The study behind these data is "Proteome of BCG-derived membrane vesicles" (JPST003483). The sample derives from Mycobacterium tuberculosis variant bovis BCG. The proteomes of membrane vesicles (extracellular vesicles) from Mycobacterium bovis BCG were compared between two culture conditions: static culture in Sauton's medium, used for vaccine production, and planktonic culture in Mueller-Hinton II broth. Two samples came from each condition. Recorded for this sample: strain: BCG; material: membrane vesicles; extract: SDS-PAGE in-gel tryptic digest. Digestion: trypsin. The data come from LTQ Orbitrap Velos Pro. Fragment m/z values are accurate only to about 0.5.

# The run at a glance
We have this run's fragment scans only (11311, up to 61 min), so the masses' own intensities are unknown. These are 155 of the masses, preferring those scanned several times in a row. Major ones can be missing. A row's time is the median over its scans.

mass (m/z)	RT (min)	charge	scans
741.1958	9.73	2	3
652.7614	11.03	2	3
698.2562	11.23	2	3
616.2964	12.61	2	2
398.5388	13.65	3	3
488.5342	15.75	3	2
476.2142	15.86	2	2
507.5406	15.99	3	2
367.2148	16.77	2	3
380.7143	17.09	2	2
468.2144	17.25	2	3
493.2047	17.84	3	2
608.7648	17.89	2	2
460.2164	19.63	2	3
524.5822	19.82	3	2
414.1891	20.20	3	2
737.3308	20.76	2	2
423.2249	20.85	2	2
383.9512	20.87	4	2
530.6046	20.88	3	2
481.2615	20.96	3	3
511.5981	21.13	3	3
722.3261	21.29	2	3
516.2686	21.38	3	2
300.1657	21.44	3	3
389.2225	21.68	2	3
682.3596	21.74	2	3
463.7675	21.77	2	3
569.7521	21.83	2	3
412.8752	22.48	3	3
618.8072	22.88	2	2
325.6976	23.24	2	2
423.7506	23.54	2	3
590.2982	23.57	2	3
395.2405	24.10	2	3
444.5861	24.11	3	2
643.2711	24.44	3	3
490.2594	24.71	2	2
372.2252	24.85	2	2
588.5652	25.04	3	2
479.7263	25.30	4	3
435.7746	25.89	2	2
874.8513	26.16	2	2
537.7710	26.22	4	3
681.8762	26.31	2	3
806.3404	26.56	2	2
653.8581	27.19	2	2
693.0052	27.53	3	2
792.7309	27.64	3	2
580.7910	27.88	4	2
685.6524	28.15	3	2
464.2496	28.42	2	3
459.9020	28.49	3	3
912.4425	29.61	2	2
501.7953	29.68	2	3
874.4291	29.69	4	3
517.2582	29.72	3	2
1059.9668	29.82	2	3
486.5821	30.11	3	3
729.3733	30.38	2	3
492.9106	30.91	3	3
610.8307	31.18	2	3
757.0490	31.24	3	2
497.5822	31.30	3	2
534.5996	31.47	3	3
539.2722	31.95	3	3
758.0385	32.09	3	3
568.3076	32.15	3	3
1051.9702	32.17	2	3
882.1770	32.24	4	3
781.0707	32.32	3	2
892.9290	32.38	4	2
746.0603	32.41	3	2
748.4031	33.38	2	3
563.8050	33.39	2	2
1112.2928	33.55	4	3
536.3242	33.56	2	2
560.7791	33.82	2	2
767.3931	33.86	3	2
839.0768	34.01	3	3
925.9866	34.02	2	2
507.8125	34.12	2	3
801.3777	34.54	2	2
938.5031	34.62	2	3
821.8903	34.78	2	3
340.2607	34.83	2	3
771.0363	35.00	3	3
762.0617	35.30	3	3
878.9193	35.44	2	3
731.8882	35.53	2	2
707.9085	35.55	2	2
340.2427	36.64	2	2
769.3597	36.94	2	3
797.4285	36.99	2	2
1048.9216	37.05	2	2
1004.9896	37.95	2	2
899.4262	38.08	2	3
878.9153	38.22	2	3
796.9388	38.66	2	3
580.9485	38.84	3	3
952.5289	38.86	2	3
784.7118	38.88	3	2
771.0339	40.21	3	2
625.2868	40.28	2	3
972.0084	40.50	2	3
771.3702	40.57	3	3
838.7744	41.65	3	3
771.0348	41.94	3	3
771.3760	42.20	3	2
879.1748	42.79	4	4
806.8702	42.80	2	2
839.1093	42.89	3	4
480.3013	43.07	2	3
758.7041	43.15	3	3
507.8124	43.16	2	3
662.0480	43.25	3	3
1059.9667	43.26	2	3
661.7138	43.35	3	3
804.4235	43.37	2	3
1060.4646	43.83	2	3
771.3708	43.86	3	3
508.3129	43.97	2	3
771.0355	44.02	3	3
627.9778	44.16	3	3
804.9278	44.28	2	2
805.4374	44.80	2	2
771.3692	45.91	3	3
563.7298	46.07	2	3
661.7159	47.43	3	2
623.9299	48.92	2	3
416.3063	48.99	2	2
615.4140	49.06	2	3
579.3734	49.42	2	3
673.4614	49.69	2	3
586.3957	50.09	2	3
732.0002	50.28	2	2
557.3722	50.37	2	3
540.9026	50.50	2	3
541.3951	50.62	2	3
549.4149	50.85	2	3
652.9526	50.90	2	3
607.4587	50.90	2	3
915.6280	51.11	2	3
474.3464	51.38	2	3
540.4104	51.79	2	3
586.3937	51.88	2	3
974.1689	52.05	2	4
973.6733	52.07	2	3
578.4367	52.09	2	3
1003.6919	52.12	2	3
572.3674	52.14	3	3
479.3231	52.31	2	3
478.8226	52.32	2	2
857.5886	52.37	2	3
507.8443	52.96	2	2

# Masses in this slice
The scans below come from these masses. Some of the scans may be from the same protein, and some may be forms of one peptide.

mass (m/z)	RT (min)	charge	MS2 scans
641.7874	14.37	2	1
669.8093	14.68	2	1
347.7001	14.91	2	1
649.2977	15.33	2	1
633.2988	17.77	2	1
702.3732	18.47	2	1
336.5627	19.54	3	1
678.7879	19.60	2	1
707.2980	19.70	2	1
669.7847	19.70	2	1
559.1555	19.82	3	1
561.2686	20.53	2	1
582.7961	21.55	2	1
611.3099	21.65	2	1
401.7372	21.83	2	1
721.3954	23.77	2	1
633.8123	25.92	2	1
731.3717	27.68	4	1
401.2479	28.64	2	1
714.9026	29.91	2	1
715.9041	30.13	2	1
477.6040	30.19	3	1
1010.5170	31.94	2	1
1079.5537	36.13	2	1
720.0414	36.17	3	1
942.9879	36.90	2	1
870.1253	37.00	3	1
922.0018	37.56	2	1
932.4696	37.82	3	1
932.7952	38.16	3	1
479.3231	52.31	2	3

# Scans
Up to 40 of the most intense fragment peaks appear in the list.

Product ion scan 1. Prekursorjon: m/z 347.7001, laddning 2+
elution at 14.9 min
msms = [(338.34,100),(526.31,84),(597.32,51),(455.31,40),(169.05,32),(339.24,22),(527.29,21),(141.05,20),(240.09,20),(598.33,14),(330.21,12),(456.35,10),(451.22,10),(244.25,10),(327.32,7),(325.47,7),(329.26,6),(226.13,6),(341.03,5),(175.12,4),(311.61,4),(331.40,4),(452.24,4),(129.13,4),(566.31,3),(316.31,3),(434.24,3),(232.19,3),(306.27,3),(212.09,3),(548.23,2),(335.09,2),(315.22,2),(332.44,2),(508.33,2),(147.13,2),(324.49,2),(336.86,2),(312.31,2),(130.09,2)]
Candidate sequences: {"PAAPNPK": "99%"}
Protein: ABC-2 family transporter protein (A4S10_00196, A0A045JWB8)
Explained peaks: y1 (147.13), y2 (244.25), y4 (455.31), y5 (526.31), y6 (597.32), b2 (169.05), b3 (240.09), b5 (451.22), b6 (548.23), y1-H2O (129.13), y2-H2O (226.13), y5-H2O (508.33), b5-NH3 (434.24), a2 (141.05), a3 (212.09), prec-H2O(2+) (338.34), b5 M+1 (452.24), y4 M+1 (456.35), y5 M+1 (527.29), y6 M+1 (598.33)

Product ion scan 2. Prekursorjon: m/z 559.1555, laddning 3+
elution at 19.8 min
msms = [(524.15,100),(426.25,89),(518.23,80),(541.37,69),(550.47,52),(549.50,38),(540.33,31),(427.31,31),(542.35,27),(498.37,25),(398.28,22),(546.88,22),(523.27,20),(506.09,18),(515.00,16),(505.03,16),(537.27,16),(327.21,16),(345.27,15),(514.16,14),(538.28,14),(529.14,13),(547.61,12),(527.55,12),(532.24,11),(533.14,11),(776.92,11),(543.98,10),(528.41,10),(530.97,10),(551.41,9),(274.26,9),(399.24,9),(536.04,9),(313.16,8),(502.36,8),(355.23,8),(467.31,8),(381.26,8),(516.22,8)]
Candidate sequences: not identified

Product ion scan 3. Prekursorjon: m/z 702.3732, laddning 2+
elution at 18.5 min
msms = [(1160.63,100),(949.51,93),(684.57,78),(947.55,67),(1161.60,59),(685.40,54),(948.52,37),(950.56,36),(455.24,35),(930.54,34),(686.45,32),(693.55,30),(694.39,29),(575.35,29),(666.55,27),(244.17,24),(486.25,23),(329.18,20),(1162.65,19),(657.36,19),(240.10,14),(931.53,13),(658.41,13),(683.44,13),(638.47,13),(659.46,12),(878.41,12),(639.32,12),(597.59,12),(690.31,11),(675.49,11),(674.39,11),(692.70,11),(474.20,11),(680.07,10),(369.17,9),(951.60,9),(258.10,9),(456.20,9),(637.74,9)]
Relative to scan 1, the neutral mass is about 709.35 Da heavier. The peaks in common include scan 1's y2 and y4. Shifted by that mass: that scan's b2 to 878.41 (b8 here), b3 to 949.51 (b9 here), b5 to 1160.63 (b11 here).
Candidate sequences: {"(+42.01)-SQAQPRPAAPNPK": "99%"}
Protein: ABC-2 family transporter protein (A4S10_00196, A0A045JWB8)
Explained peaks: y2 (244.17), y4 (455.24), y7 (694.39), y9 (947.55), y9(2+) (474.20), b2 (258.10), b3 (329.18), b8 (878.41), b9 (949.51), b11 (1160.63), y9-NH3 (930.54), b2-H2O (240.10), prec-H2O(2+) (693.55), y4 M+1 (456.20), y9 M+1 (948.52), b9 M+1 (950.56), b11 M+1 (1161.60)

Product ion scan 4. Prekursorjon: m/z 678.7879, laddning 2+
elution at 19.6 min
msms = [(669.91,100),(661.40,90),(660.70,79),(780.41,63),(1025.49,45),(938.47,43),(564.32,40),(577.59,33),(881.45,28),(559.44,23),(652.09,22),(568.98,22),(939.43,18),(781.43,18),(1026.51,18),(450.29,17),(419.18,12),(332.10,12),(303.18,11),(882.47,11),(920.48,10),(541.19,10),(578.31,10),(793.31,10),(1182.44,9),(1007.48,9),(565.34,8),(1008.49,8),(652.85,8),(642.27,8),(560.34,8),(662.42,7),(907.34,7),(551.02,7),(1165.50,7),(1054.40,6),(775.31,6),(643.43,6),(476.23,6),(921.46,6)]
Candidate sequences: {"SDESGTTDNFQR": "99%"}
Protein: Phosphate-binding protein PstS 3 (pstS3, P9WGT7)
Explained peaks: y2 (303.18), y3 (450.29), y4 (564.32), y6 (780.41), y7 (881.45), y8 (938.47), y9 (1025.49), y10(2+) (577.59), b3 (332.10), b4 (419.18), b5 (476.23), b8 (793.31), b9 (907.34), b10 (1054.40), b11 (1182.44), y8-H2O (920.48), y9-H2O (1007.48), y10-H2O(2+) (568.98), b8-H2O (775.31), b11-NH3 (1165.50), prec-H2O(2+) (669.91), y4 M+1 (565.34), y6 M+1 (781.43), y7 M+1 (882.47), y8 M+1 (939.43), y9 M+1 (1026.51)

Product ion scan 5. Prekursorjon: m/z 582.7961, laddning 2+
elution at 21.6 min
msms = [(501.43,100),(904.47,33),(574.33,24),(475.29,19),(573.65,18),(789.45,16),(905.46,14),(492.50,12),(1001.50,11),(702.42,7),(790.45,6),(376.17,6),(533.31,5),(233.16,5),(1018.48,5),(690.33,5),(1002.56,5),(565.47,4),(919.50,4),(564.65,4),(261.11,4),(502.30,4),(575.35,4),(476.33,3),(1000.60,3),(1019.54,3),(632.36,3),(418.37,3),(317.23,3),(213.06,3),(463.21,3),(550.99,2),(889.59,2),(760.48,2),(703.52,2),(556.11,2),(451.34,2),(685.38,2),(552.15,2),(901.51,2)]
Candidate sequences: {"YPDSQVGTAVK": "99%"}
Protein: Phosphate-binding protein PstS 3 (pstS3, P9WGT7)
Explained peaks: y3 (317.23), y4 (418.37), y5 (475.29), y6 (574.33), y7 (702.42), y8 (789.45), y9 (904.47), y10 (1001.50), y10(2+) (501.43), b2 (261.11), b3 (376.17), b4 (463.21), b6 (690.33), b9 (919.50), b10 (1018.48), y7-NH3 (685.38), y10-H2O(2+) (492.50), b10-H2O (1000.60), a2 (233.16), prec-H2O(2+) (573.65), y5 M+1 (476.33), y6 M+1 (575.35), y7 M+1 (703.52), y8 M+1 (790.45), y9 M+1 (905.46), y10 M+1 (1002.56), b10 M+1 (1019.54)

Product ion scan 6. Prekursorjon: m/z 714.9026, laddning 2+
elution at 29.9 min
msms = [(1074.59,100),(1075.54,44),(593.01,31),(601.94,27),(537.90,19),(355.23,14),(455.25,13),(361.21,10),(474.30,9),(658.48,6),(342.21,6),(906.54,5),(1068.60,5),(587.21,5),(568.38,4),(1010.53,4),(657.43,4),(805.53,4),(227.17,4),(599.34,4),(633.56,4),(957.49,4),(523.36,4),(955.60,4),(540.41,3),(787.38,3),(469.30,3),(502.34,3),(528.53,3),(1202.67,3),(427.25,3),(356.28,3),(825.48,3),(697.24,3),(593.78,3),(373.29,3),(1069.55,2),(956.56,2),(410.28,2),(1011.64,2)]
Candidate sequences: {"LLQPATM(+15.99)ALIADR": "99%"}
Protein: tRNA (guanine-N(7)-)-methyltransferase (trmB, P9WFY9)
Explained peaks: y3 (361.21), y4 (474.30), y7 (805.53), y8 (906.54), y10 (1074.59), y10(2+) (537.90), y11 (1202.67), y11(2+) (601.94), b2 (227.17), b3 (355.23), b5 (523.36), b9 (955.60), b10 (1068.60), y7-H2O (787.38), y11-H2O(2+) (593.01), b8-NH3 (825.48), b3 M+1 (356.28), b9 M+1 (956.56), b10 M+1 (1069.55), y10 M+1 (1075.54)

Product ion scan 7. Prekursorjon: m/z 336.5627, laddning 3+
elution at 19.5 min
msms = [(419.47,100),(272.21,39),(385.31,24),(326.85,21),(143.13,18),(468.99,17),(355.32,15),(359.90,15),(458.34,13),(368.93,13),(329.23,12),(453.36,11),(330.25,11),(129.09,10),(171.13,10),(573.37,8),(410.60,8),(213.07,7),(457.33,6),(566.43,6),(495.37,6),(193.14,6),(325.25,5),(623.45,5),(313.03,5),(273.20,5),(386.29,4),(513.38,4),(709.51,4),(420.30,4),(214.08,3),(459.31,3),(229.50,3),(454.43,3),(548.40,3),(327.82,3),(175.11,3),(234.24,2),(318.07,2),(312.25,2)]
Candidate sequences: {"AVKPVKLPR": "99%"}
Protein: Probable peptidyl-prolyl cis-trans isomerase B (ppiB, P9WHW1)
Explained peaks: y1 (175.11), y2 (272.21), y3 (385.31), y3(2+) (193.14), y4 (513.38), y6 (709.51), y6(2+) (355.32), y7(2+) (419.47), y8(2+) (468.99), b2 (171.13), b5 (495.37), b6 (623.45), b6(2+) (312.25), b7(2+) (368.93), b7-H2O(2+) (359.90), a2 (143.13), y3 M+1 (386.29)

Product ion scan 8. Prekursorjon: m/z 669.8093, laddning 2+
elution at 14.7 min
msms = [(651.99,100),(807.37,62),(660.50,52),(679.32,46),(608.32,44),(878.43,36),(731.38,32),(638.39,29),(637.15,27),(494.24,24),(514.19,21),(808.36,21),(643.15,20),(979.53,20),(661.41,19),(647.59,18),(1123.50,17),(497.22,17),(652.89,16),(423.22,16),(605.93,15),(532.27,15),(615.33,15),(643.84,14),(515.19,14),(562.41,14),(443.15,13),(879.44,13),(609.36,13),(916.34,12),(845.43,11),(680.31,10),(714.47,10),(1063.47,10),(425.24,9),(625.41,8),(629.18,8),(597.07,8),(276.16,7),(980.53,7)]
Candidate sequences: {"(+57.02)-ASGSTAQANAM(+15.99)TR": "85%", "other": "15%"}
Protein: Phosphate-binding protein PstS 3 (pstS3, P9WGT7)
Explained peaks: y2 (276.16), y3 (423.22), y4 (494.24), y5 (608.32), y6 (679.32), y7 (807.37), y8 (878.43), y9 (979.53), y11 (1123.50), y11(2+) (562.41), y12(2+) (605.93), b6 (532.27), b8 (731.38), b9 (845.43), b10 (916.34), b11 (1063.47), y12-H2O(2+) (597.07), b5-H2O (443.15), b6-H2O (514.19), y5 M+1 (609.36), y6 M+1 (680.31), y7 M+1 (808.36), y8 M+1 (879.44), y9 M+1 (980.53)

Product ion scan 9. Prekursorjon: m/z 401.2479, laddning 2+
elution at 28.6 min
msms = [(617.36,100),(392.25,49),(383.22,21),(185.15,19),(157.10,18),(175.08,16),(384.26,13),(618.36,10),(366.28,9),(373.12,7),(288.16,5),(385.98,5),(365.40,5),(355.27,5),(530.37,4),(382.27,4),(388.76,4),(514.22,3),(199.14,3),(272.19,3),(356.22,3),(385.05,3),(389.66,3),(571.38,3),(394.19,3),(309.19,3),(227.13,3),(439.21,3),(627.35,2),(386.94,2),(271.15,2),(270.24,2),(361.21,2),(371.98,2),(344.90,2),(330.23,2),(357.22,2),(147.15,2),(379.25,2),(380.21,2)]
Candidate sequences: {"AISELLR": "60%", "ALSELLR": "15%", "other": "25%"}
I/L variants: identical fragment masses.
Protein: Manganese-exporting P-type ATPase (ctpC, P9WPT5) (or a close relative), if the peptide is right
Explained peaks (top candidate): y1 (175.08), y2 (288.16), y4 (530.37), y5 (617.36), y5(2+) (309.19), b2 (185.15), b3 (272.19), b5 (514.22), b6 (627.35), y2-H2O (270.24), y2-NH3 (271.15), b4-H2O (383.22), a2 or y1-H2O (157.10), prec-H2O(2+) (392.25), y5 M+1 (618.36)

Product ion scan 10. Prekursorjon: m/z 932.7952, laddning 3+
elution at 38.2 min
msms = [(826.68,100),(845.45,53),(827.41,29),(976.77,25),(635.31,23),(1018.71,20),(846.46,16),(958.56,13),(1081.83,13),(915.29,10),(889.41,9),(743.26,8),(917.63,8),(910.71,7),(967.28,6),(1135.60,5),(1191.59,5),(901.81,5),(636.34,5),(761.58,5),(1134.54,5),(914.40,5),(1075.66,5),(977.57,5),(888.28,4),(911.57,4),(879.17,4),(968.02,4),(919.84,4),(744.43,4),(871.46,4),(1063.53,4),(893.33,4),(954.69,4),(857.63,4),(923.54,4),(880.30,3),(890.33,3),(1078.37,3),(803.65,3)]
Candidate sequences: {"AFLQSTIGAGQSGLGDN(+0.98)GYIPIPDEFK": "40%", "AFLQSTIGAGQ(+0.98)SGLGDNGYIPIPDEFK": "10%", "other": "50%"}
The fragments leave the site open.
Protein: Phosphate-binding protein PstS 3 (pstS3, P9WGT7), if the peptide is right
Explained peaks (top candidate): y5 (635.31), y7 (845.45), y8 (958.56), y18(2+) (954.69), y20(2+) (1018.71), b7 (761.58), b9 (889.41), b20(2+) (976.77), b22(2+) (1081.83), y7-H2O (827.41), b9-H2O (871.46), y5 M+1 (636.34), y7 M+1 (846.46), b9 M+1 (890.33)

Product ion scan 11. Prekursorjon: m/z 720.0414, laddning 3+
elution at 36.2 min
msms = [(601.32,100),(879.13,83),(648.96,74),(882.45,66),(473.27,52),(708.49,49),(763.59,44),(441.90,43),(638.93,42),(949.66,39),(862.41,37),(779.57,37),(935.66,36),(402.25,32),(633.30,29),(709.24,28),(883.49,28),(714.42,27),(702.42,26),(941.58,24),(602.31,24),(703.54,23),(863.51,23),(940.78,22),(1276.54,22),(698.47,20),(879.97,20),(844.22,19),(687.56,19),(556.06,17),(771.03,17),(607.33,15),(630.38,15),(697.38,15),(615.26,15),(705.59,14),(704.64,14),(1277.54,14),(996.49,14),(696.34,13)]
Candidate sequences: {"IFN(+0.98)GSITQWNNPAIQALNR": "95%"}
Protein: Phosphate-binding protein PstS 3 (pstS3, P9WGT7)
Explained peaks: y3 (402.25), y4 (473.27), y5 (601.32), y6 (714.42), y8 (882.45), y8(2+) (441.90), y9 (996.49), y10(2+) (556.06), y11(2+) (648.96), y13(2+) (763.59), y17(2+) (949.66), b6 (633.30), b8 (862.41), b11 (1276.54), b11(2+) (638.93), b12(2+) (687.56), b14(2+) (779.57), b16(2+) (879.13), b17(2+) (935.66), y6-H2O (696.34), y6-NH3 (697.38), b6-H2O (615.26), y5 M+1 (602.31), y8 M+1 (883.49), b11 M+1 (1277.54)

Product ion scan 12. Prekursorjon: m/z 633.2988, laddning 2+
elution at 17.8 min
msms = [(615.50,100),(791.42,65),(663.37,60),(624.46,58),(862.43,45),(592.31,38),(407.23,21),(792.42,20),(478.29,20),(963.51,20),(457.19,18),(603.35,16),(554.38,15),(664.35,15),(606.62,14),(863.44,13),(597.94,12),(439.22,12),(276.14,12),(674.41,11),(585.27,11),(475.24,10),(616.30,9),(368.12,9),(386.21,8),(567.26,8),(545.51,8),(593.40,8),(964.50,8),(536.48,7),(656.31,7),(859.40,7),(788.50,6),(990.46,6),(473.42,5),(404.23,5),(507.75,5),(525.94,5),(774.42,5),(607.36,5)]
Relative to scan 8, this peptide measures about 73.02 Da lighter. Recurring here: that scan's y2. Moved by the same mass, divided by the ion's charge: that scan's b11 to 990.46, y11(2+) to 525.94 (y10(2+) here).
Candidate sequences: {"ASGSTAQANAMTR": "99%"}
Protein: Phosphate-binding protein PstS 3 (pstS3, P9WGT7)
Explained peaks: y2 (276.14), y3 (407.23), y4 (478.29), y5 (592.31), y6 (663.37), y7 (791.42), y8 (862.43), y9 (963.51), y10(2+) (525.94), y11(2+) (554.38), y12(2+) (597.94), b5 (404.23), b6 (475.24), b7 (603.35), b8 (674.41), b9 (788.50), b10 (859.40), b11 (990.46), y7-NH3 (774.42), y9-H2O(2+) (473.42), y11-H2O(2+) (545.51), b5-H2O (386.21), b6-H2O (457.19), b7-H2O (585.27), b8-H2O (656.31), prec-H2O(2+) (624.46), y5 M+1 (593.40), y6 M+1 (664.35), y7 M+1 (792.42), y8 M+1 (863.44), y9 M+1 (964.50)

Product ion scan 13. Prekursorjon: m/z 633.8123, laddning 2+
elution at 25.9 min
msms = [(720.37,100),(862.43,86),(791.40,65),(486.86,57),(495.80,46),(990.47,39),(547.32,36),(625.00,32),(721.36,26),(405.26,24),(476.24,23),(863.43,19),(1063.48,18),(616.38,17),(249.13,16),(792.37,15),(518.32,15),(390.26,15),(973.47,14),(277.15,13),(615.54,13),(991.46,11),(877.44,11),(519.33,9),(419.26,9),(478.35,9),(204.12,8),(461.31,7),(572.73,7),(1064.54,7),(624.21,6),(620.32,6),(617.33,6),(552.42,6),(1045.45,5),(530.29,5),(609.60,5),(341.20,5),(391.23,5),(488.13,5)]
Candidate sequences: {"YLQAASN(+0.98)GAWGK": "95%"}
Protein: Phosphate-binding protein PstS 3 (pstS3, P9WGT7)
Explained peaks: y2 (204.12), y3 (390.26), y4 (461.31), y5 (518.32), y7 (720.37), y8 (791.40), y9 (862.43), y10 (990.47), y10(2+) (495.80), y11(2+) (552.42), b2 (277.15), b3 (405.26), b4 (476.24), b5 (547.32), b9 (877.44), b10 (1063.48), y10-NH3 (973.47), y10-H2O(2+) (486.86), b5-NH3 (530.29), b6-H2O (616.38), b10-H2O (1045.45), a2 (249.13), prec-H2O(2+) (625.00), y3 M+1 (391.23), y7 M+1 (721.36), y8 M+1 (792.37), y9 M+1 (863.43), y10 M+1 (991.46), b10 M+1 (1064.54)

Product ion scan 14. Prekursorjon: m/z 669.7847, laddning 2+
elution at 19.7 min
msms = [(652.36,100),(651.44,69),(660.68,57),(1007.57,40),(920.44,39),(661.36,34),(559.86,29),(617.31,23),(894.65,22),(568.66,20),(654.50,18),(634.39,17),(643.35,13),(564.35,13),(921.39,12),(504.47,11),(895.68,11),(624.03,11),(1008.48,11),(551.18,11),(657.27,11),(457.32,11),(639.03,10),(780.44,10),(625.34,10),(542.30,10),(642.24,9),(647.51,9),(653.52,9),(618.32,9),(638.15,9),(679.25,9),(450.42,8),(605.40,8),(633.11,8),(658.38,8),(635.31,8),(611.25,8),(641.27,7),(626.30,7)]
Against scan 4, this peptide measures about 18.01 Da lighter. Recurring here: scan 4's y3, y4 and y6. Shifted by that mass: scan 4's y8 to 920.44, y9 to 1007.57.
Candidate sequences: {"SDESGT(-18.01)TDNFQR": "70%", "SDESGTT(-18.01)DNFQR": "5%", "other": "25%"}
The fragments leave the site open.
Protein: Phosphate-binding protein PstS 3 (pstS3, P9WGT7), if the peptide is right
Explained peaks (top candidate): y3 (450.42), y4 (564.35), y5 (679.25), y6 (780.44), y8 (920.44), y9 (1007.57), y9(2+) (504.47), b7-H2O (642.24), prec-H2O(2+) (660.68), y8 M+1 (921.39), y9 M+1 (1008.48)

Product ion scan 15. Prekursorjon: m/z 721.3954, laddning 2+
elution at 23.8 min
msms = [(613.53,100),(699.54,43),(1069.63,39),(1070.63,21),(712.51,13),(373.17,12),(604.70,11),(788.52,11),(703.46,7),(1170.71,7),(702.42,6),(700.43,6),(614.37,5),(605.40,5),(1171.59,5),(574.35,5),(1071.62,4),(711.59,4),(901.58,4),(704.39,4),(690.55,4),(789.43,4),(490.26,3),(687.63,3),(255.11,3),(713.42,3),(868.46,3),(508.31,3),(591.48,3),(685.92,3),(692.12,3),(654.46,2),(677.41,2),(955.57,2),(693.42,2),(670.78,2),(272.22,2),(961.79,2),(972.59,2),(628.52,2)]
Candidate sequences: {"TDRPAITISTNPR": "99%"}
Protein: ABC-2 family transporter protein (A4S10_00196, A0A045JWB8)
Explained peaks: y2 (272.22), y5 (574.35), y7 (788.52), y8 (901.58), y9 (972.59), y10 (1069.63), y11(2+) (613.53), b3 (373.17), b6 (654.46), b8 (868.46), b11 (1170.71), y2-NH3 (255.11), y11-H2O(2+) (604.70), prec-H2O(2+) (712.51), y7 M+1 (789.43), y10 M+1 (1070.63), b11 M+1 (1171.59)

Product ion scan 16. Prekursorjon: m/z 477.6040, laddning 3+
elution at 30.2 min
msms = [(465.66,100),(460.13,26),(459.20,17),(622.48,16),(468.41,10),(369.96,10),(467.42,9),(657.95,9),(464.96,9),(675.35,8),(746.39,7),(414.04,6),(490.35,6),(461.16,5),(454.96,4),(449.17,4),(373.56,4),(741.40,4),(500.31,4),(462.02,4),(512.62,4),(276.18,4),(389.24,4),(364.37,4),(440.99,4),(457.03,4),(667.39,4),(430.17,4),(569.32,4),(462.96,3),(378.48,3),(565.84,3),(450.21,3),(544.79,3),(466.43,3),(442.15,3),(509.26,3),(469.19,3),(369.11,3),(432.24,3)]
Candidate sequences: {"AGTLAASIAGQTLTR": "99%"}
Protein: ABC-2 family transporter protein (A4S10_00196, A0A045JWB8)
Explained peaks: y2 (276.18), y3 (389.24), y4 (490.35), y6 (675.35), y7 (746.39), y10(2+) (509.26), y11(2+) (544.79), y9-H2O(2+) (464.96), b8-H2O (667.39), b9-H2O(2+) (369.96)

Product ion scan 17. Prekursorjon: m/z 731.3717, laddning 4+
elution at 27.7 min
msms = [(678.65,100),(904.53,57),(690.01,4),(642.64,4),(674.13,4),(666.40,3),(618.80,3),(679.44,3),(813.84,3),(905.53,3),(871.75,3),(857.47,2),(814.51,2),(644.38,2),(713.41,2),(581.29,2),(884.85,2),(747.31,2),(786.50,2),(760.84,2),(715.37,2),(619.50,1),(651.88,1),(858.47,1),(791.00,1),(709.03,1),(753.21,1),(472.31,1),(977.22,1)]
Candidate sequences: {"LVPSGVLHAATDHPGYAEHIAAAGDAEPR": "90%"}
Protein: tRNA (guanine-N(7)-)-methyltransferase (trmB, P9WFY9)
Explained peaks: y6 (644.38), y9 (857.47), y12(2+) (618.80), y27(3+) (904.53), b7 (666.40), y9 M+1 (858.47)

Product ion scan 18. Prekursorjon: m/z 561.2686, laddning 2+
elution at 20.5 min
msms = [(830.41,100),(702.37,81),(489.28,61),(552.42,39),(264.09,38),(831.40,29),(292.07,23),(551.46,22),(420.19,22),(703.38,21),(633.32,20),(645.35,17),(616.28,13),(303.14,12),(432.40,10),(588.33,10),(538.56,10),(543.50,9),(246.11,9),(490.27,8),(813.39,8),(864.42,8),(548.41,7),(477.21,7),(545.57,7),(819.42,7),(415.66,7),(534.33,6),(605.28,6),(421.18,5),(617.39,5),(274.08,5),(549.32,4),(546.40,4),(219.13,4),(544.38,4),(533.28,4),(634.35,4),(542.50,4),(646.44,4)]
Candidate sequences: {"(+57.02)-SFQGGVGEGAR": "65%", "other": "35%"}
Protein: Phosphate-binding protein PstS 3 (pstS3, P9WGT7), if the peptide is right
Explained peaks: y2 (246.11), y3 (303.14), y4 (432.40), y5 (489.28), y6 (588.33), y7 (645.35), y8 (702.37), y9 (830.41), y9(2+) (415.66), b2 (292.07), b3 (420.19), b4 (477.21), b5 (534.33), b6 (633.32), b8 (819.42), y9-NH3 (813.39), b2-H2O (274.08), b6-NH3 (616.28), a2 (264.09), a6 (605.28), prec-H2O(2+) (552.42), b3 M+1 (421.18), y5 M+1 (490.27), b6-NH3 M+1 (617.39), b6 M+1 (634.35), y7 M+1 (646.44), y8 M+1 (703.38), y9 M+1 (831.40)

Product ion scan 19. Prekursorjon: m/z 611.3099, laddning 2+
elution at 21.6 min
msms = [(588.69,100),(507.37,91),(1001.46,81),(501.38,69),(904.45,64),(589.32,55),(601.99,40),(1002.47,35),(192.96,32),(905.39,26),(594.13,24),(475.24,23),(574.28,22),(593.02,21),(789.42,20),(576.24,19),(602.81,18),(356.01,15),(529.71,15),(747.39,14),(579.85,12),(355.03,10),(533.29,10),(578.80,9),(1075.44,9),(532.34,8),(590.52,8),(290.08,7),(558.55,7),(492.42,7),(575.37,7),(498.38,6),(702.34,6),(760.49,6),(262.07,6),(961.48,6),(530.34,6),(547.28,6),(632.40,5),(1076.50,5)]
Relative to scan 5, this peptide measures about 57.03 Da heavier. Recurring here: scan 5's y5, y6, y7, y8, y9, y10 and y10(2+). Moved by the same mass: that scan's b6 to 747.39, b10 to 1075.44.
Candidate sequences: {"(+57.02)-YPDSQVGTAVK": "75%", "other": "25%"}
Protein: Phosphate-binding protein PstS 3 (pstS3, P9WGT7), if the peptide is right
Explained peaks: y5 (475.24), y6 (574.28), y7 (702.34), y8 (789.42), y9 (904.45), y10 (1001.46), y10(2+) (501.38), b6 (747.39), b8 (905.39), b10 (1075.44), a1 (192.96), a2 (290.08), prec-H2O(2+) (601.99), y6 M+1 (575.37), y10 M+1 (1002.47), b10 M+1 (1076.50)

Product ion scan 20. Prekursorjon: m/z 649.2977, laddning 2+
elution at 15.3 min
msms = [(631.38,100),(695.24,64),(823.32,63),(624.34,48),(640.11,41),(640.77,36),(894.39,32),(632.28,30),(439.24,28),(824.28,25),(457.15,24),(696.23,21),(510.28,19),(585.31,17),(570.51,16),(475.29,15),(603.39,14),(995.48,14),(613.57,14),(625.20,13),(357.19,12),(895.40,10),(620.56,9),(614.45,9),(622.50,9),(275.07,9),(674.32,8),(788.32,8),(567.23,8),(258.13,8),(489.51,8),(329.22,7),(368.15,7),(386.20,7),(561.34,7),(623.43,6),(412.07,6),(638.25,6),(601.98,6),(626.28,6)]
Against scan 12, the neutral mass is about 32.00 Da heavier. Shared peaks include scan 12's b6, b7, b8 and b9. Shifted by that mass: scan 12's y3 to 439.24, y4 to 510.28, y5 to 624.34, y6 to 695.24, y7 to 823.32.
Candidate sequences: {"ASGSTAQANAM(+31.99)TR": "85%", "other": "15%"}
Protein: Phosphate-binding protein PstS 3 (pstS3, P9WGT7)
Explained peaks: y3 (439.24), y4 (510.28), y5 (624.34), y6 (695.24), y7 (823.32), y8 (894.39), y9 (995.48), y11(2+) (570.51), b6 (475.29), b7 (603.39), b8 (674.32), b9 (788.32), y2-H2O (258.13), y9-H2O(2+) (489.51), y11-H2O(2+) (561.34), b5-H2O (386.20), b6-H2O (457.15), b7-H2O (585.31), a4 (275.07), prec-H2O(2+) (640.11), y5 M+1 (625.20), y6 M+1 (696.23), y7 M+1 (824.28), y8 M+1 (895.40)

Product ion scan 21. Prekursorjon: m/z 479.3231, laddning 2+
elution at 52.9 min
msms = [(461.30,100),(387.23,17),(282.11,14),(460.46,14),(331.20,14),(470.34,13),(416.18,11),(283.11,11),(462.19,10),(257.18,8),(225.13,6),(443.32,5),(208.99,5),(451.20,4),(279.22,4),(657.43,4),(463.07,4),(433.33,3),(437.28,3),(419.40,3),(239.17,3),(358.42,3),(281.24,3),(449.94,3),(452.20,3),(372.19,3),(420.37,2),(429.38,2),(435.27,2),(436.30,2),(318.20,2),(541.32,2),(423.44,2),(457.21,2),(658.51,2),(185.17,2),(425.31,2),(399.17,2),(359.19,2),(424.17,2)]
Candidate sequences: no reliable match

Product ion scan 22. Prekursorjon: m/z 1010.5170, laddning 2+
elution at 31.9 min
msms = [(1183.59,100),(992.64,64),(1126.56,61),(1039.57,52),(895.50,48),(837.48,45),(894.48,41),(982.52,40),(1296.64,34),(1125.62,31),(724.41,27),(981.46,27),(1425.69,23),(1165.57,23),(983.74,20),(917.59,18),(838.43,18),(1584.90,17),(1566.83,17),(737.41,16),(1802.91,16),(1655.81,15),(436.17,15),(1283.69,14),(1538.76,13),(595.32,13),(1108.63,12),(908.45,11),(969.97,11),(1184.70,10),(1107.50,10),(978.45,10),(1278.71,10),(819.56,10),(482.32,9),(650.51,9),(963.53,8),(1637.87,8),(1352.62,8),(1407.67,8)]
Candidate sequences: {"DAPVVLEIGSGSGTSTLAM(+15.99)AK": "99%"}
Protein: tRNA (guanine-N(7)-)-methyltransferase (trmB, P9WFY9)
Explained peaks: y4 (436.17), y6 (650.51), y7 (737.41), y8 (838.43), y9 (895.50), y10 (982.52), y11 (1039.57), y12 (1126.56), y13 (1183.59), y14 (1296.64), y15 (1425.69), y16 (1538.76), y17 (1637.87), y19(2+) (917.59), b5 (482.32), b6 (595.32), b7 (724.41), b8 (837.48), b9 (894.48), b10 (981.46), b12 (1125.62), b14 (1283.69), b17 (1584.90), b18 (1655.81), b19 (1802.91), y13-H2O (1165.57), y14-H2O (1278.71), y15-H2O (1407.67), y19-H2O(2+) (908.45), b10-H2O (963.53), b12-H2O (1107.50), b15-H2O (1352.62), b17-H2O (1566.83), b8-H2O or y17(2+) (819.56), y13 M+1 (1184.70)

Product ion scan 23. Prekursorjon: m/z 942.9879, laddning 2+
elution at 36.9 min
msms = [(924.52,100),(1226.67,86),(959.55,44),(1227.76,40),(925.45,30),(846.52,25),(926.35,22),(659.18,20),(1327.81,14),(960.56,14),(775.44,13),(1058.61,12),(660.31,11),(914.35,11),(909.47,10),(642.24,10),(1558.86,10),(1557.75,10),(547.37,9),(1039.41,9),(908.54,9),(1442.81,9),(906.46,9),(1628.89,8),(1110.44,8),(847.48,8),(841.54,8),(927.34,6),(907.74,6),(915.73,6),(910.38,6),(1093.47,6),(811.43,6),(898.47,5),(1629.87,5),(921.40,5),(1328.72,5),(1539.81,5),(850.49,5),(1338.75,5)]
Candidate sequences: {"NAAADDTPAVLADLSLATR": "99%"}
Protein: Probable peptidoglycan biosynthesis protein MviN (mviN, P9WJK3)
Explained peaks: y5 (547.37), y7 (775.44), y8 (846.52), y9 (959.55), y10 (1058.61), y12 (1226.67), y13 (1327.81), y14 (1442.81), y15 (1557.75), y16 (1628.89), y17(2+) (850.49), b7 (659.18), b11 (1039.41), b12 (1110.44), b14 (1338.75), y15-H2O (1539.81), y17-H2O(2+) (841.54), b7-NH3 (642.24), b10-H2O (908.54), b10-NH3 (909.47), b12-NH3 (1093.47), a10 (898.47), y8 M+1 (847.48), b10-NH3 M+1 (910.38), y9 M+1 (960.56), y12 M+1 (1227.76), y13 M+1 (1328.72), y15 M+1 (1558.86), y16 M+1 (1629.87)

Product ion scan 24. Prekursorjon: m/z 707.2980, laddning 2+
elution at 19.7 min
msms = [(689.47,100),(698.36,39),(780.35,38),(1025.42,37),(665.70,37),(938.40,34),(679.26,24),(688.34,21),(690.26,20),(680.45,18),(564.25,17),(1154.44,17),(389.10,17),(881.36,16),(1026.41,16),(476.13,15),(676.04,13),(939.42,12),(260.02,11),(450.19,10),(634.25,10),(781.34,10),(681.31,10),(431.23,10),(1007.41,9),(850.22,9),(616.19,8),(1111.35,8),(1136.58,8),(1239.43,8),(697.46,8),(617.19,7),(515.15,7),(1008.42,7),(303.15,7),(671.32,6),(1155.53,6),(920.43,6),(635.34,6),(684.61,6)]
Against scan 4, this peptide measures about 57.02 Da heavier. Shared peaks include scan 4's y2, y3, y4, y6, y7, y8 and y9. Shifted by that mass: that scan's b3 to 389.10, b4 to 476.13, b8 to 850.22, b10 to 1111.35, b11 to 1239.43.
Candidate sequences: {"(+57.02)-SDESGTTDNFQR": "90%"}
Protein: Phosphate-binding protein PstS 3 (pstS3, P9WGT7)
Explained peaks: y2 (303.15), y3 (450.19), y4 (564.25), y5 (679.26), y6 (780.35), y7 (881.36), y8 (938.40), y9 (1025.42), y10 (1154.44), b2 (260.02), b3 (389.10), b4 (476.13), b6 (634.25), b8 (850.22), b10 (1111.35), b11 (1239.43), y8-H2O (920.43), y9-H2O (1007.41), b5-H2O (515.15), b6-H2O (616.19), prec-H2O(2+) (698.36), y6 M+1 (781.34), y8 M+1 (939.42), y9 M+1 (1026.41), y10 M+1 (1155.53)

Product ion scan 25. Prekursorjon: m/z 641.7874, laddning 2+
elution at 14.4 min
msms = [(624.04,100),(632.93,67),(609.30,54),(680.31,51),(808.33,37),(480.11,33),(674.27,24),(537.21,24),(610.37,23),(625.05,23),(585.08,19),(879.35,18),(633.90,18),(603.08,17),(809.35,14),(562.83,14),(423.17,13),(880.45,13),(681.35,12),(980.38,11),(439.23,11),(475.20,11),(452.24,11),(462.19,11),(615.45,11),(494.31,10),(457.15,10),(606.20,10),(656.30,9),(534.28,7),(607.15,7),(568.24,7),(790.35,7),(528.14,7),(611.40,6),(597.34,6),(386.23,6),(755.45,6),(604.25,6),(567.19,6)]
Compared with scan 8, the neutral mass is about 56.04 Da lighter. The peaks in common include scan 8's y3, y4, y11(2+) and y12(2+).
Candidate sequences: {"ASGSTAQAN(+0.98)AM(+15.99)TR": "98%"}
Protein: Phosphate-binding protein PstS 3 (pstS3, P9WGT7)
Explained peaks: y3 (423.17), y4 (494.31), y5 (609.30), y6 (680.31), y7 (808.33), y8 (879.35), y9 (980.38), y10(2+) (534.28), y11(2+) (562.83), y12(2+) (606.20), b6 (475.20), b8 (674.27), y7-H2O (790.35), y12-H2O(2+) (597.34), b5-H2O (386.23), b6-H2O (457.15), b8-H2O (656.30), prec-H2O(2+) (632.93), y5 M+1 (610.37), y6 M+1 (681.35), y7 M+1 (809.35)

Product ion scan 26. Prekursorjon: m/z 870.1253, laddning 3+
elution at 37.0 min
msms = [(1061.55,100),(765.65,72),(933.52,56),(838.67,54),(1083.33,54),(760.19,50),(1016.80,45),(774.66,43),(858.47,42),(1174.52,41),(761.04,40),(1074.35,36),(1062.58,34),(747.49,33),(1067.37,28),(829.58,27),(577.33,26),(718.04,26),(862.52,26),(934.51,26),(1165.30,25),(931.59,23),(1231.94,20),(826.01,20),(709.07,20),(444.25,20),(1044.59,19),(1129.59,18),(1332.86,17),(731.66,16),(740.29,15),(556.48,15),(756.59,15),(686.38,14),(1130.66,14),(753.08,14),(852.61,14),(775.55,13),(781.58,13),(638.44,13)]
Candidate sequences: {"DSKLPPQYTVFGTIQADGLTTLDK": "99%"}
Protein: Probable peptidyl-prolyl cis-trans isomerase B (ppiB, P9WHW1)
Explained peaks: y5 (577.33), y7 (747.49), y8 (862.52), y9 (933.52), y10 (1061.55), y13 (1332.86), y14(2+) (740.29), y20(2+) (1083.33), b4 (444.25), b10 (1129.59), b13(2+) (718.04), b14(2+) (774.66), b15(2+) (838.67), b17(2+) (931.59), b19(2+) (1016.80), b20(2+) (1067.37), b23(2+) (1231.94), y10-NH3 (1044.59), b13-H2O(2+) (709.07), b14-H2O(2+) (765.65), b15-H2O(2+) (829.58), b22-H2O(2+) (1165.30), b6 or y12(2+) (638.44), y11 or b22(2+) (1174.52), y9 M+1 (934.51), y10 M+1 (1062.58), b10 M+1 (1130.66)

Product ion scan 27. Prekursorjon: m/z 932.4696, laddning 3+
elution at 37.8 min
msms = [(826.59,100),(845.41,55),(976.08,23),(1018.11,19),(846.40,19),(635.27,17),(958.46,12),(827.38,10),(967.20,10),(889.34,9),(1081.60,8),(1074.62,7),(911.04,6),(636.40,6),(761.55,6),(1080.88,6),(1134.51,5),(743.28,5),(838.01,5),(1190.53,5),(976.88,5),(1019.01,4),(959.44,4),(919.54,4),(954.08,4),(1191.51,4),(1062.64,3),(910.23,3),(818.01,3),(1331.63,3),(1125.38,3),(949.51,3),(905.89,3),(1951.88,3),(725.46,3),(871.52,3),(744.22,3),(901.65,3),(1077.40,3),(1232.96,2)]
Candidate sequences: {"AFLQSTIGAGQSGLGDNGYIPIPDEFK": "90%"}
Protein: Phosphate-binding protein PstS 3 (pstS3, P9WGT7)
Explained peaks: y5 (635.27), y7 (845.41), y8 (958.46), y15(2+) (818.01), y18(2+) (954.08), y20(2+) (1018.11), y22(2+) (1125.38), y24(2+) (1232.96), b7 (761.55), b9 (889.34), b14 (1331.63), b18(2+) (838.01), b19(2+) (919.54), b20(2+) (976.08), b22(2+) (1080.88), b9-H2O (871.52), b20-H2O(2+) (967.20), y5 M+1 (636.40), y7 M+1 (846.40), y8 M+1 (959.44)

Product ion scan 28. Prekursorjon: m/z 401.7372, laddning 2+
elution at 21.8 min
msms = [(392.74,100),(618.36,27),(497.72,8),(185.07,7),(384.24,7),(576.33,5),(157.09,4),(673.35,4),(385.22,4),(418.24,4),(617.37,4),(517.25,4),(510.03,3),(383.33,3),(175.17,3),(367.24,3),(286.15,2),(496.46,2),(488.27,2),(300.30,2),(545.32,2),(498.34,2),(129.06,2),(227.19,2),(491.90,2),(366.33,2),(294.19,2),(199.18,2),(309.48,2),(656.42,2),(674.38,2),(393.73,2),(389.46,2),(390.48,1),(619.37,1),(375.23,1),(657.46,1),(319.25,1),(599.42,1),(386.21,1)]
Candidate sequences: {"ALTVVN(+0.98)GK": "98%"}
Protein: ABC-2 family transporter protein (A4S10_00196, A0A045JWB8)
Explained peaks: y4 (418.24), y5 (517.25), y6 (618.36), b2 (185.07), b3 (286.15), b4 (385.22), b4-H2O (367.24), a2 (157.09), prec-H2O(2+) (392.74), b4 M+1 (386.21), y6 M+1 (619.37)

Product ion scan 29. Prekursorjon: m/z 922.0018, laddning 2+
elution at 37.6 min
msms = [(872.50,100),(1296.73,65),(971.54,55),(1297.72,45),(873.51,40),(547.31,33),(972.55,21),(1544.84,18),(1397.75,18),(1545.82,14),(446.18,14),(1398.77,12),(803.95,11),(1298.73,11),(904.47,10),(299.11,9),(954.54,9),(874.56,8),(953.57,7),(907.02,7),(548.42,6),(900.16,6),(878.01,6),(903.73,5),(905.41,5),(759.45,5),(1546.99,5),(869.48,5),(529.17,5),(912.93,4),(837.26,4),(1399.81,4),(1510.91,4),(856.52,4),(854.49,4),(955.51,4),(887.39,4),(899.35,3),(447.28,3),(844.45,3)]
Candidate sequences: {"(+57.02)-IQFTPDLVPTDIIGTR": "85%", "other": "15%"}
Protein: Chaperone MoxR1 (moxR1, Q79FN7)
Explained peaks: y9 (971.54), y12 (1296.73), y14 (1544.84), b2 (299.11), b4 (547.31), b6 (759.45), b13 (1510.91), b4-H2O (529.17), a7 (844.45), b3 or y4 (446.18), y8 or b7 (872.50), b8-NH3 or y9-NH3 (954.54), y13 or b12 (1397.75), prec-H2O(2+) (912.93), b4 M+1 (548.42), y9 M+1 (972.55), y12 M+1 (1297.72), y14 M+1 (1545.82)

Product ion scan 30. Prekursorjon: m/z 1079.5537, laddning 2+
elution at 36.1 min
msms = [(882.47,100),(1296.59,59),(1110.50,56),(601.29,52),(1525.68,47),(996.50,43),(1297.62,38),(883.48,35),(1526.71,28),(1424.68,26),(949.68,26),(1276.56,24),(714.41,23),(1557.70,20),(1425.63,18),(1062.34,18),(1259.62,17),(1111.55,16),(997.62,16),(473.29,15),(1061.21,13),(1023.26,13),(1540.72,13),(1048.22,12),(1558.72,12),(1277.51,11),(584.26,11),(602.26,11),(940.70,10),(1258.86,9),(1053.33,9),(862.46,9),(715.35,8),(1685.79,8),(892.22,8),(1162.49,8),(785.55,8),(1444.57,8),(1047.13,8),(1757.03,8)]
The same neutral mass as scan 11, in a different charge state and at about the same time. Recurring here: scan 11's b8, b11, y4, y5, y6, y8, y9 and y17(2+).
Candidate sequences: {"IFN(+0.98)GSITQWNNPAIQALNR": "70%", "IFNGSITQ(+0.98)WNNPAIQALNR": "20%"}
The fragments leave the site open.
Protein: Phosphate-binding protein PstS 3 (pstS3, P9WGT7)
Explained peaks (top candidate): y4 (473.29), y5 (601.29), y6 (714.41), y7 (785.55), y8 (882.47), y9 (996.50), y10 (1110.50), y11 (1296.59), y12 (1424.68), y13 (1525.68), y16(2+) (892.22), y17(2+) (949.68), y18(2+) (1023.26), b8 (862.46), b10 (1162.49), b11 (1276.56), b13 (1444.57), b14 (1557.70), b15 (1685.79), b16 (1757.03), y5-NH3 (584.26), b14-NH3 (1540.72), y5 M+1 (602.26), y6 M+1 (715.35), y8 M+1 (883.48), y9 M+1 (997.62), y10 M+1 (1111.55), b11 M+1 (1277.51), y11 M+1 (1297.62), y12 M+1 (1425.63), y13 M+1 (1526.71), b14 M+1 (1558.72)

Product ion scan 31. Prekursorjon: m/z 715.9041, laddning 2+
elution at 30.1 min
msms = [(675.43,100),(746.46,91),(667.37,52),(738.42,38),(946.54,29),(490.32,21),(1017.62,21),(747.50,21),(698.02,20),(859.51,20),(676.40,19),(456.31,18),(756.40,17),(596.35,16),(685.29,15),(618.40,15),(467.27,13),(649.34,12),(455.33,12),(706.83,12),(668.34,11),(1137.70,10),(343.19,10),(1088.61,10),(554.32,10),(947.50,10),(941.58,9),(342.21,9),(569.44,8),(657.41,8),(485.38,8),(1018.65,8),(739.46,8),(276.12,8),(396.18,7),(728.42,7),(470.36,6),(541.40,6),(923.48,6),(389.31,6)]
Same neutral mass as scan 16, in a different charge state and at about the same time. Recurring here: that scan's y2, y3, y4, y6 and y7.
Candidate sequences: {"AGTLAASIAGQTLTR": "99%"}
Protein: ABC-2 family transporter protein (A4S10_00196, A0A045JWB8)
Explained peaks: y2 (276.12), y3 (389.31), y4 (490.32), y5 (618.40), y6 (675.43), y7 (746.46), y8 (859.51), y9 (946.54), y10 (1017.62), y11 (1088.61), b4 (343.19), b6 (485.38), b8 (685.29), b9 (756.40), b11 (941.58), b5-H2O (396.18), b6-H2O (467.27), b7-H2O (554.32), b8-H2O (667.37), b9-H2O (738.42), b11-H2O (923.48), b13-H2O (1137.70), y6-H2O or a8 (657.41), prec-H2O(2+) (706.83), b8-H2O M+1 (668.34), y6 M+1 (676.40), b9-H2O M+1 (739.46), y7 M+1 (747.50), y9 M+1 (947.50), y10 M+1 (1018.65)

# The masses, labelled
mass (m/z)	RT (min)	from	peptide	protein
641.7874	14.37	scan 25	ASGSTAQAN(+0.98)AM(+15.99)TR	pstS3
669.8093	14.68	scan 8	(+57.02)-ASGSTAQANAM(+15.99)TR	pstS3
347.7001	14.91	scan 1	PAAPNPK	ABC-2 family transporter protein (A0A045JWB8)
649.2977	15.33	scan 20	ASGSTAQANAM(+31.99)TR	pstS3
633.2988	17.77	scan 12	ASGSTAQANAMTR	pstS3
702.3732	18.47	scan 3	(+42.01)-SQAQPRPAAPNPK	ABC-2 family transporter protein (A0A045JWB8)
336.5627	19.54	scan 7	AVKPVKLPR	ppiB
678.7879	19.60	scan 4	SDESGTTDNFQR	pstS3
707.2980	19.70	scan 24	(+57.02)-SDESGTTDNFQR	pstS3
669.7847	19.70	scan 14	SDESGT(-18.01)TDNFQR (uncertain)	pstS3, if the peptide is right
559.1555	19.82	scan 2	unlabelled	-
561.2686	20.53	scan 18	(+57.02)-SFQGGVGEGAR (uncertain)	pstS3, if the peptide is right
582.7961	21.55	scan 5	YPDSQVGTAVK	pstS3
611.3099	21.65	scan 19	(+57.02)-YPDSQVGTAVK (uncertain)	pstS3, if the peptide is right
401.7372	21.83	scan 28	ALTVVN(+0.98)GK	ABC-2 family transporter protein (A0A045JWB8)
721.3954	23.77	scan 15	TDRPAITISTNPR	ABC-2 family transporter protein (A0A045JWB8)
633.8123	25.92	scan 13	YLQAASN(+0.98)GAWGK	pstS3
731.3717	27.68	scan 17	LVPSGVLHAATDHPGYAEHIAAAGDAEPR	trmB
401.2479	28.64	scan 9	AISELLR (uncertain)	ctpC (or a close relative), if the peptide is right
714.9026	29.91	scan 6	LLQPATM(+15.99)ALIADR	trmB
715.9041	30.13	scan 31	AGTLAASIAGQTLTR	ABC-2 family transporter protein (A0A045JWB8)
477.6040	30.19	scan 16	AGTLAASIAGQTLTR	ABC-2 family transporter protein (A0A045JWB8)
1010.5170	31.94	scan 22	DAPVVLEIGSGSGTSTLAM(+15.99)AK	trmB
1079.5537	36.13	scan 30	IFN(+0.98)GSITQWNNPAIQALNR (site uncertain)	pstS3
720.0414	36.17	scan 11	IFN(+0.98)GSITQWNNPAIQALNR	pstS3
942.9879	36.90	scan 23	NAAADDTPAVLADLSLATR	mviN
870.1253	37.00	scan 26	DSKLPPQYTVFGTIQADGLTTLDK	ppiB
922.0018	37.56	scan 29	(+57.02)-IQFTPDLVPTDIIGTR	moxR1
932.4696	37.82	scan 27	AFLQSTIGAGQSGLGDNGYIPIPDEFK	pstS3
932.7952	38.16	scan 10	AFLQSTIGAGQSGLGDN(+0.98)GYIPIPDEFK (only a guess)	pstS3, if the peptide is right
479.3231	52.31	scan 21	unlabelled	-

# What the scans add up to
- Scans 1, 3, 15, 16, 28 and 31: 5 peptides of ABC-2 family transporter protein (A4S10_00196, A0A045JWB8). These scans cover residues 2-14 and 133-168 of its 452 residues.
- Scans 4, 5, 8, 11, 12, 13, 20, 24, 25, 27 and 30: 6 peptides of Phosphate-binding protein PstS 3 (pstS3, P9WGT7). These scans cover residues 53-65, 155-173, 188-211 and 322-359 of its 370 residues. Scans 10, 14, 18 and 19 may belong here too.
- Scans 6, 17 and 22: 3 peptides of tRNA (guanine-N(7)-)-methyltransferase (trmB, P9WFY9). These scans cover residues 76-96 and 171-212 of its 263 residues.
- Scans 7 and 26: 2 peptides of Probable peptidyl-prolyl cis-trans isomerase B (ppiB, P9WHW1). These scans cover residues 122-130 and 258-281 of its 308 residues.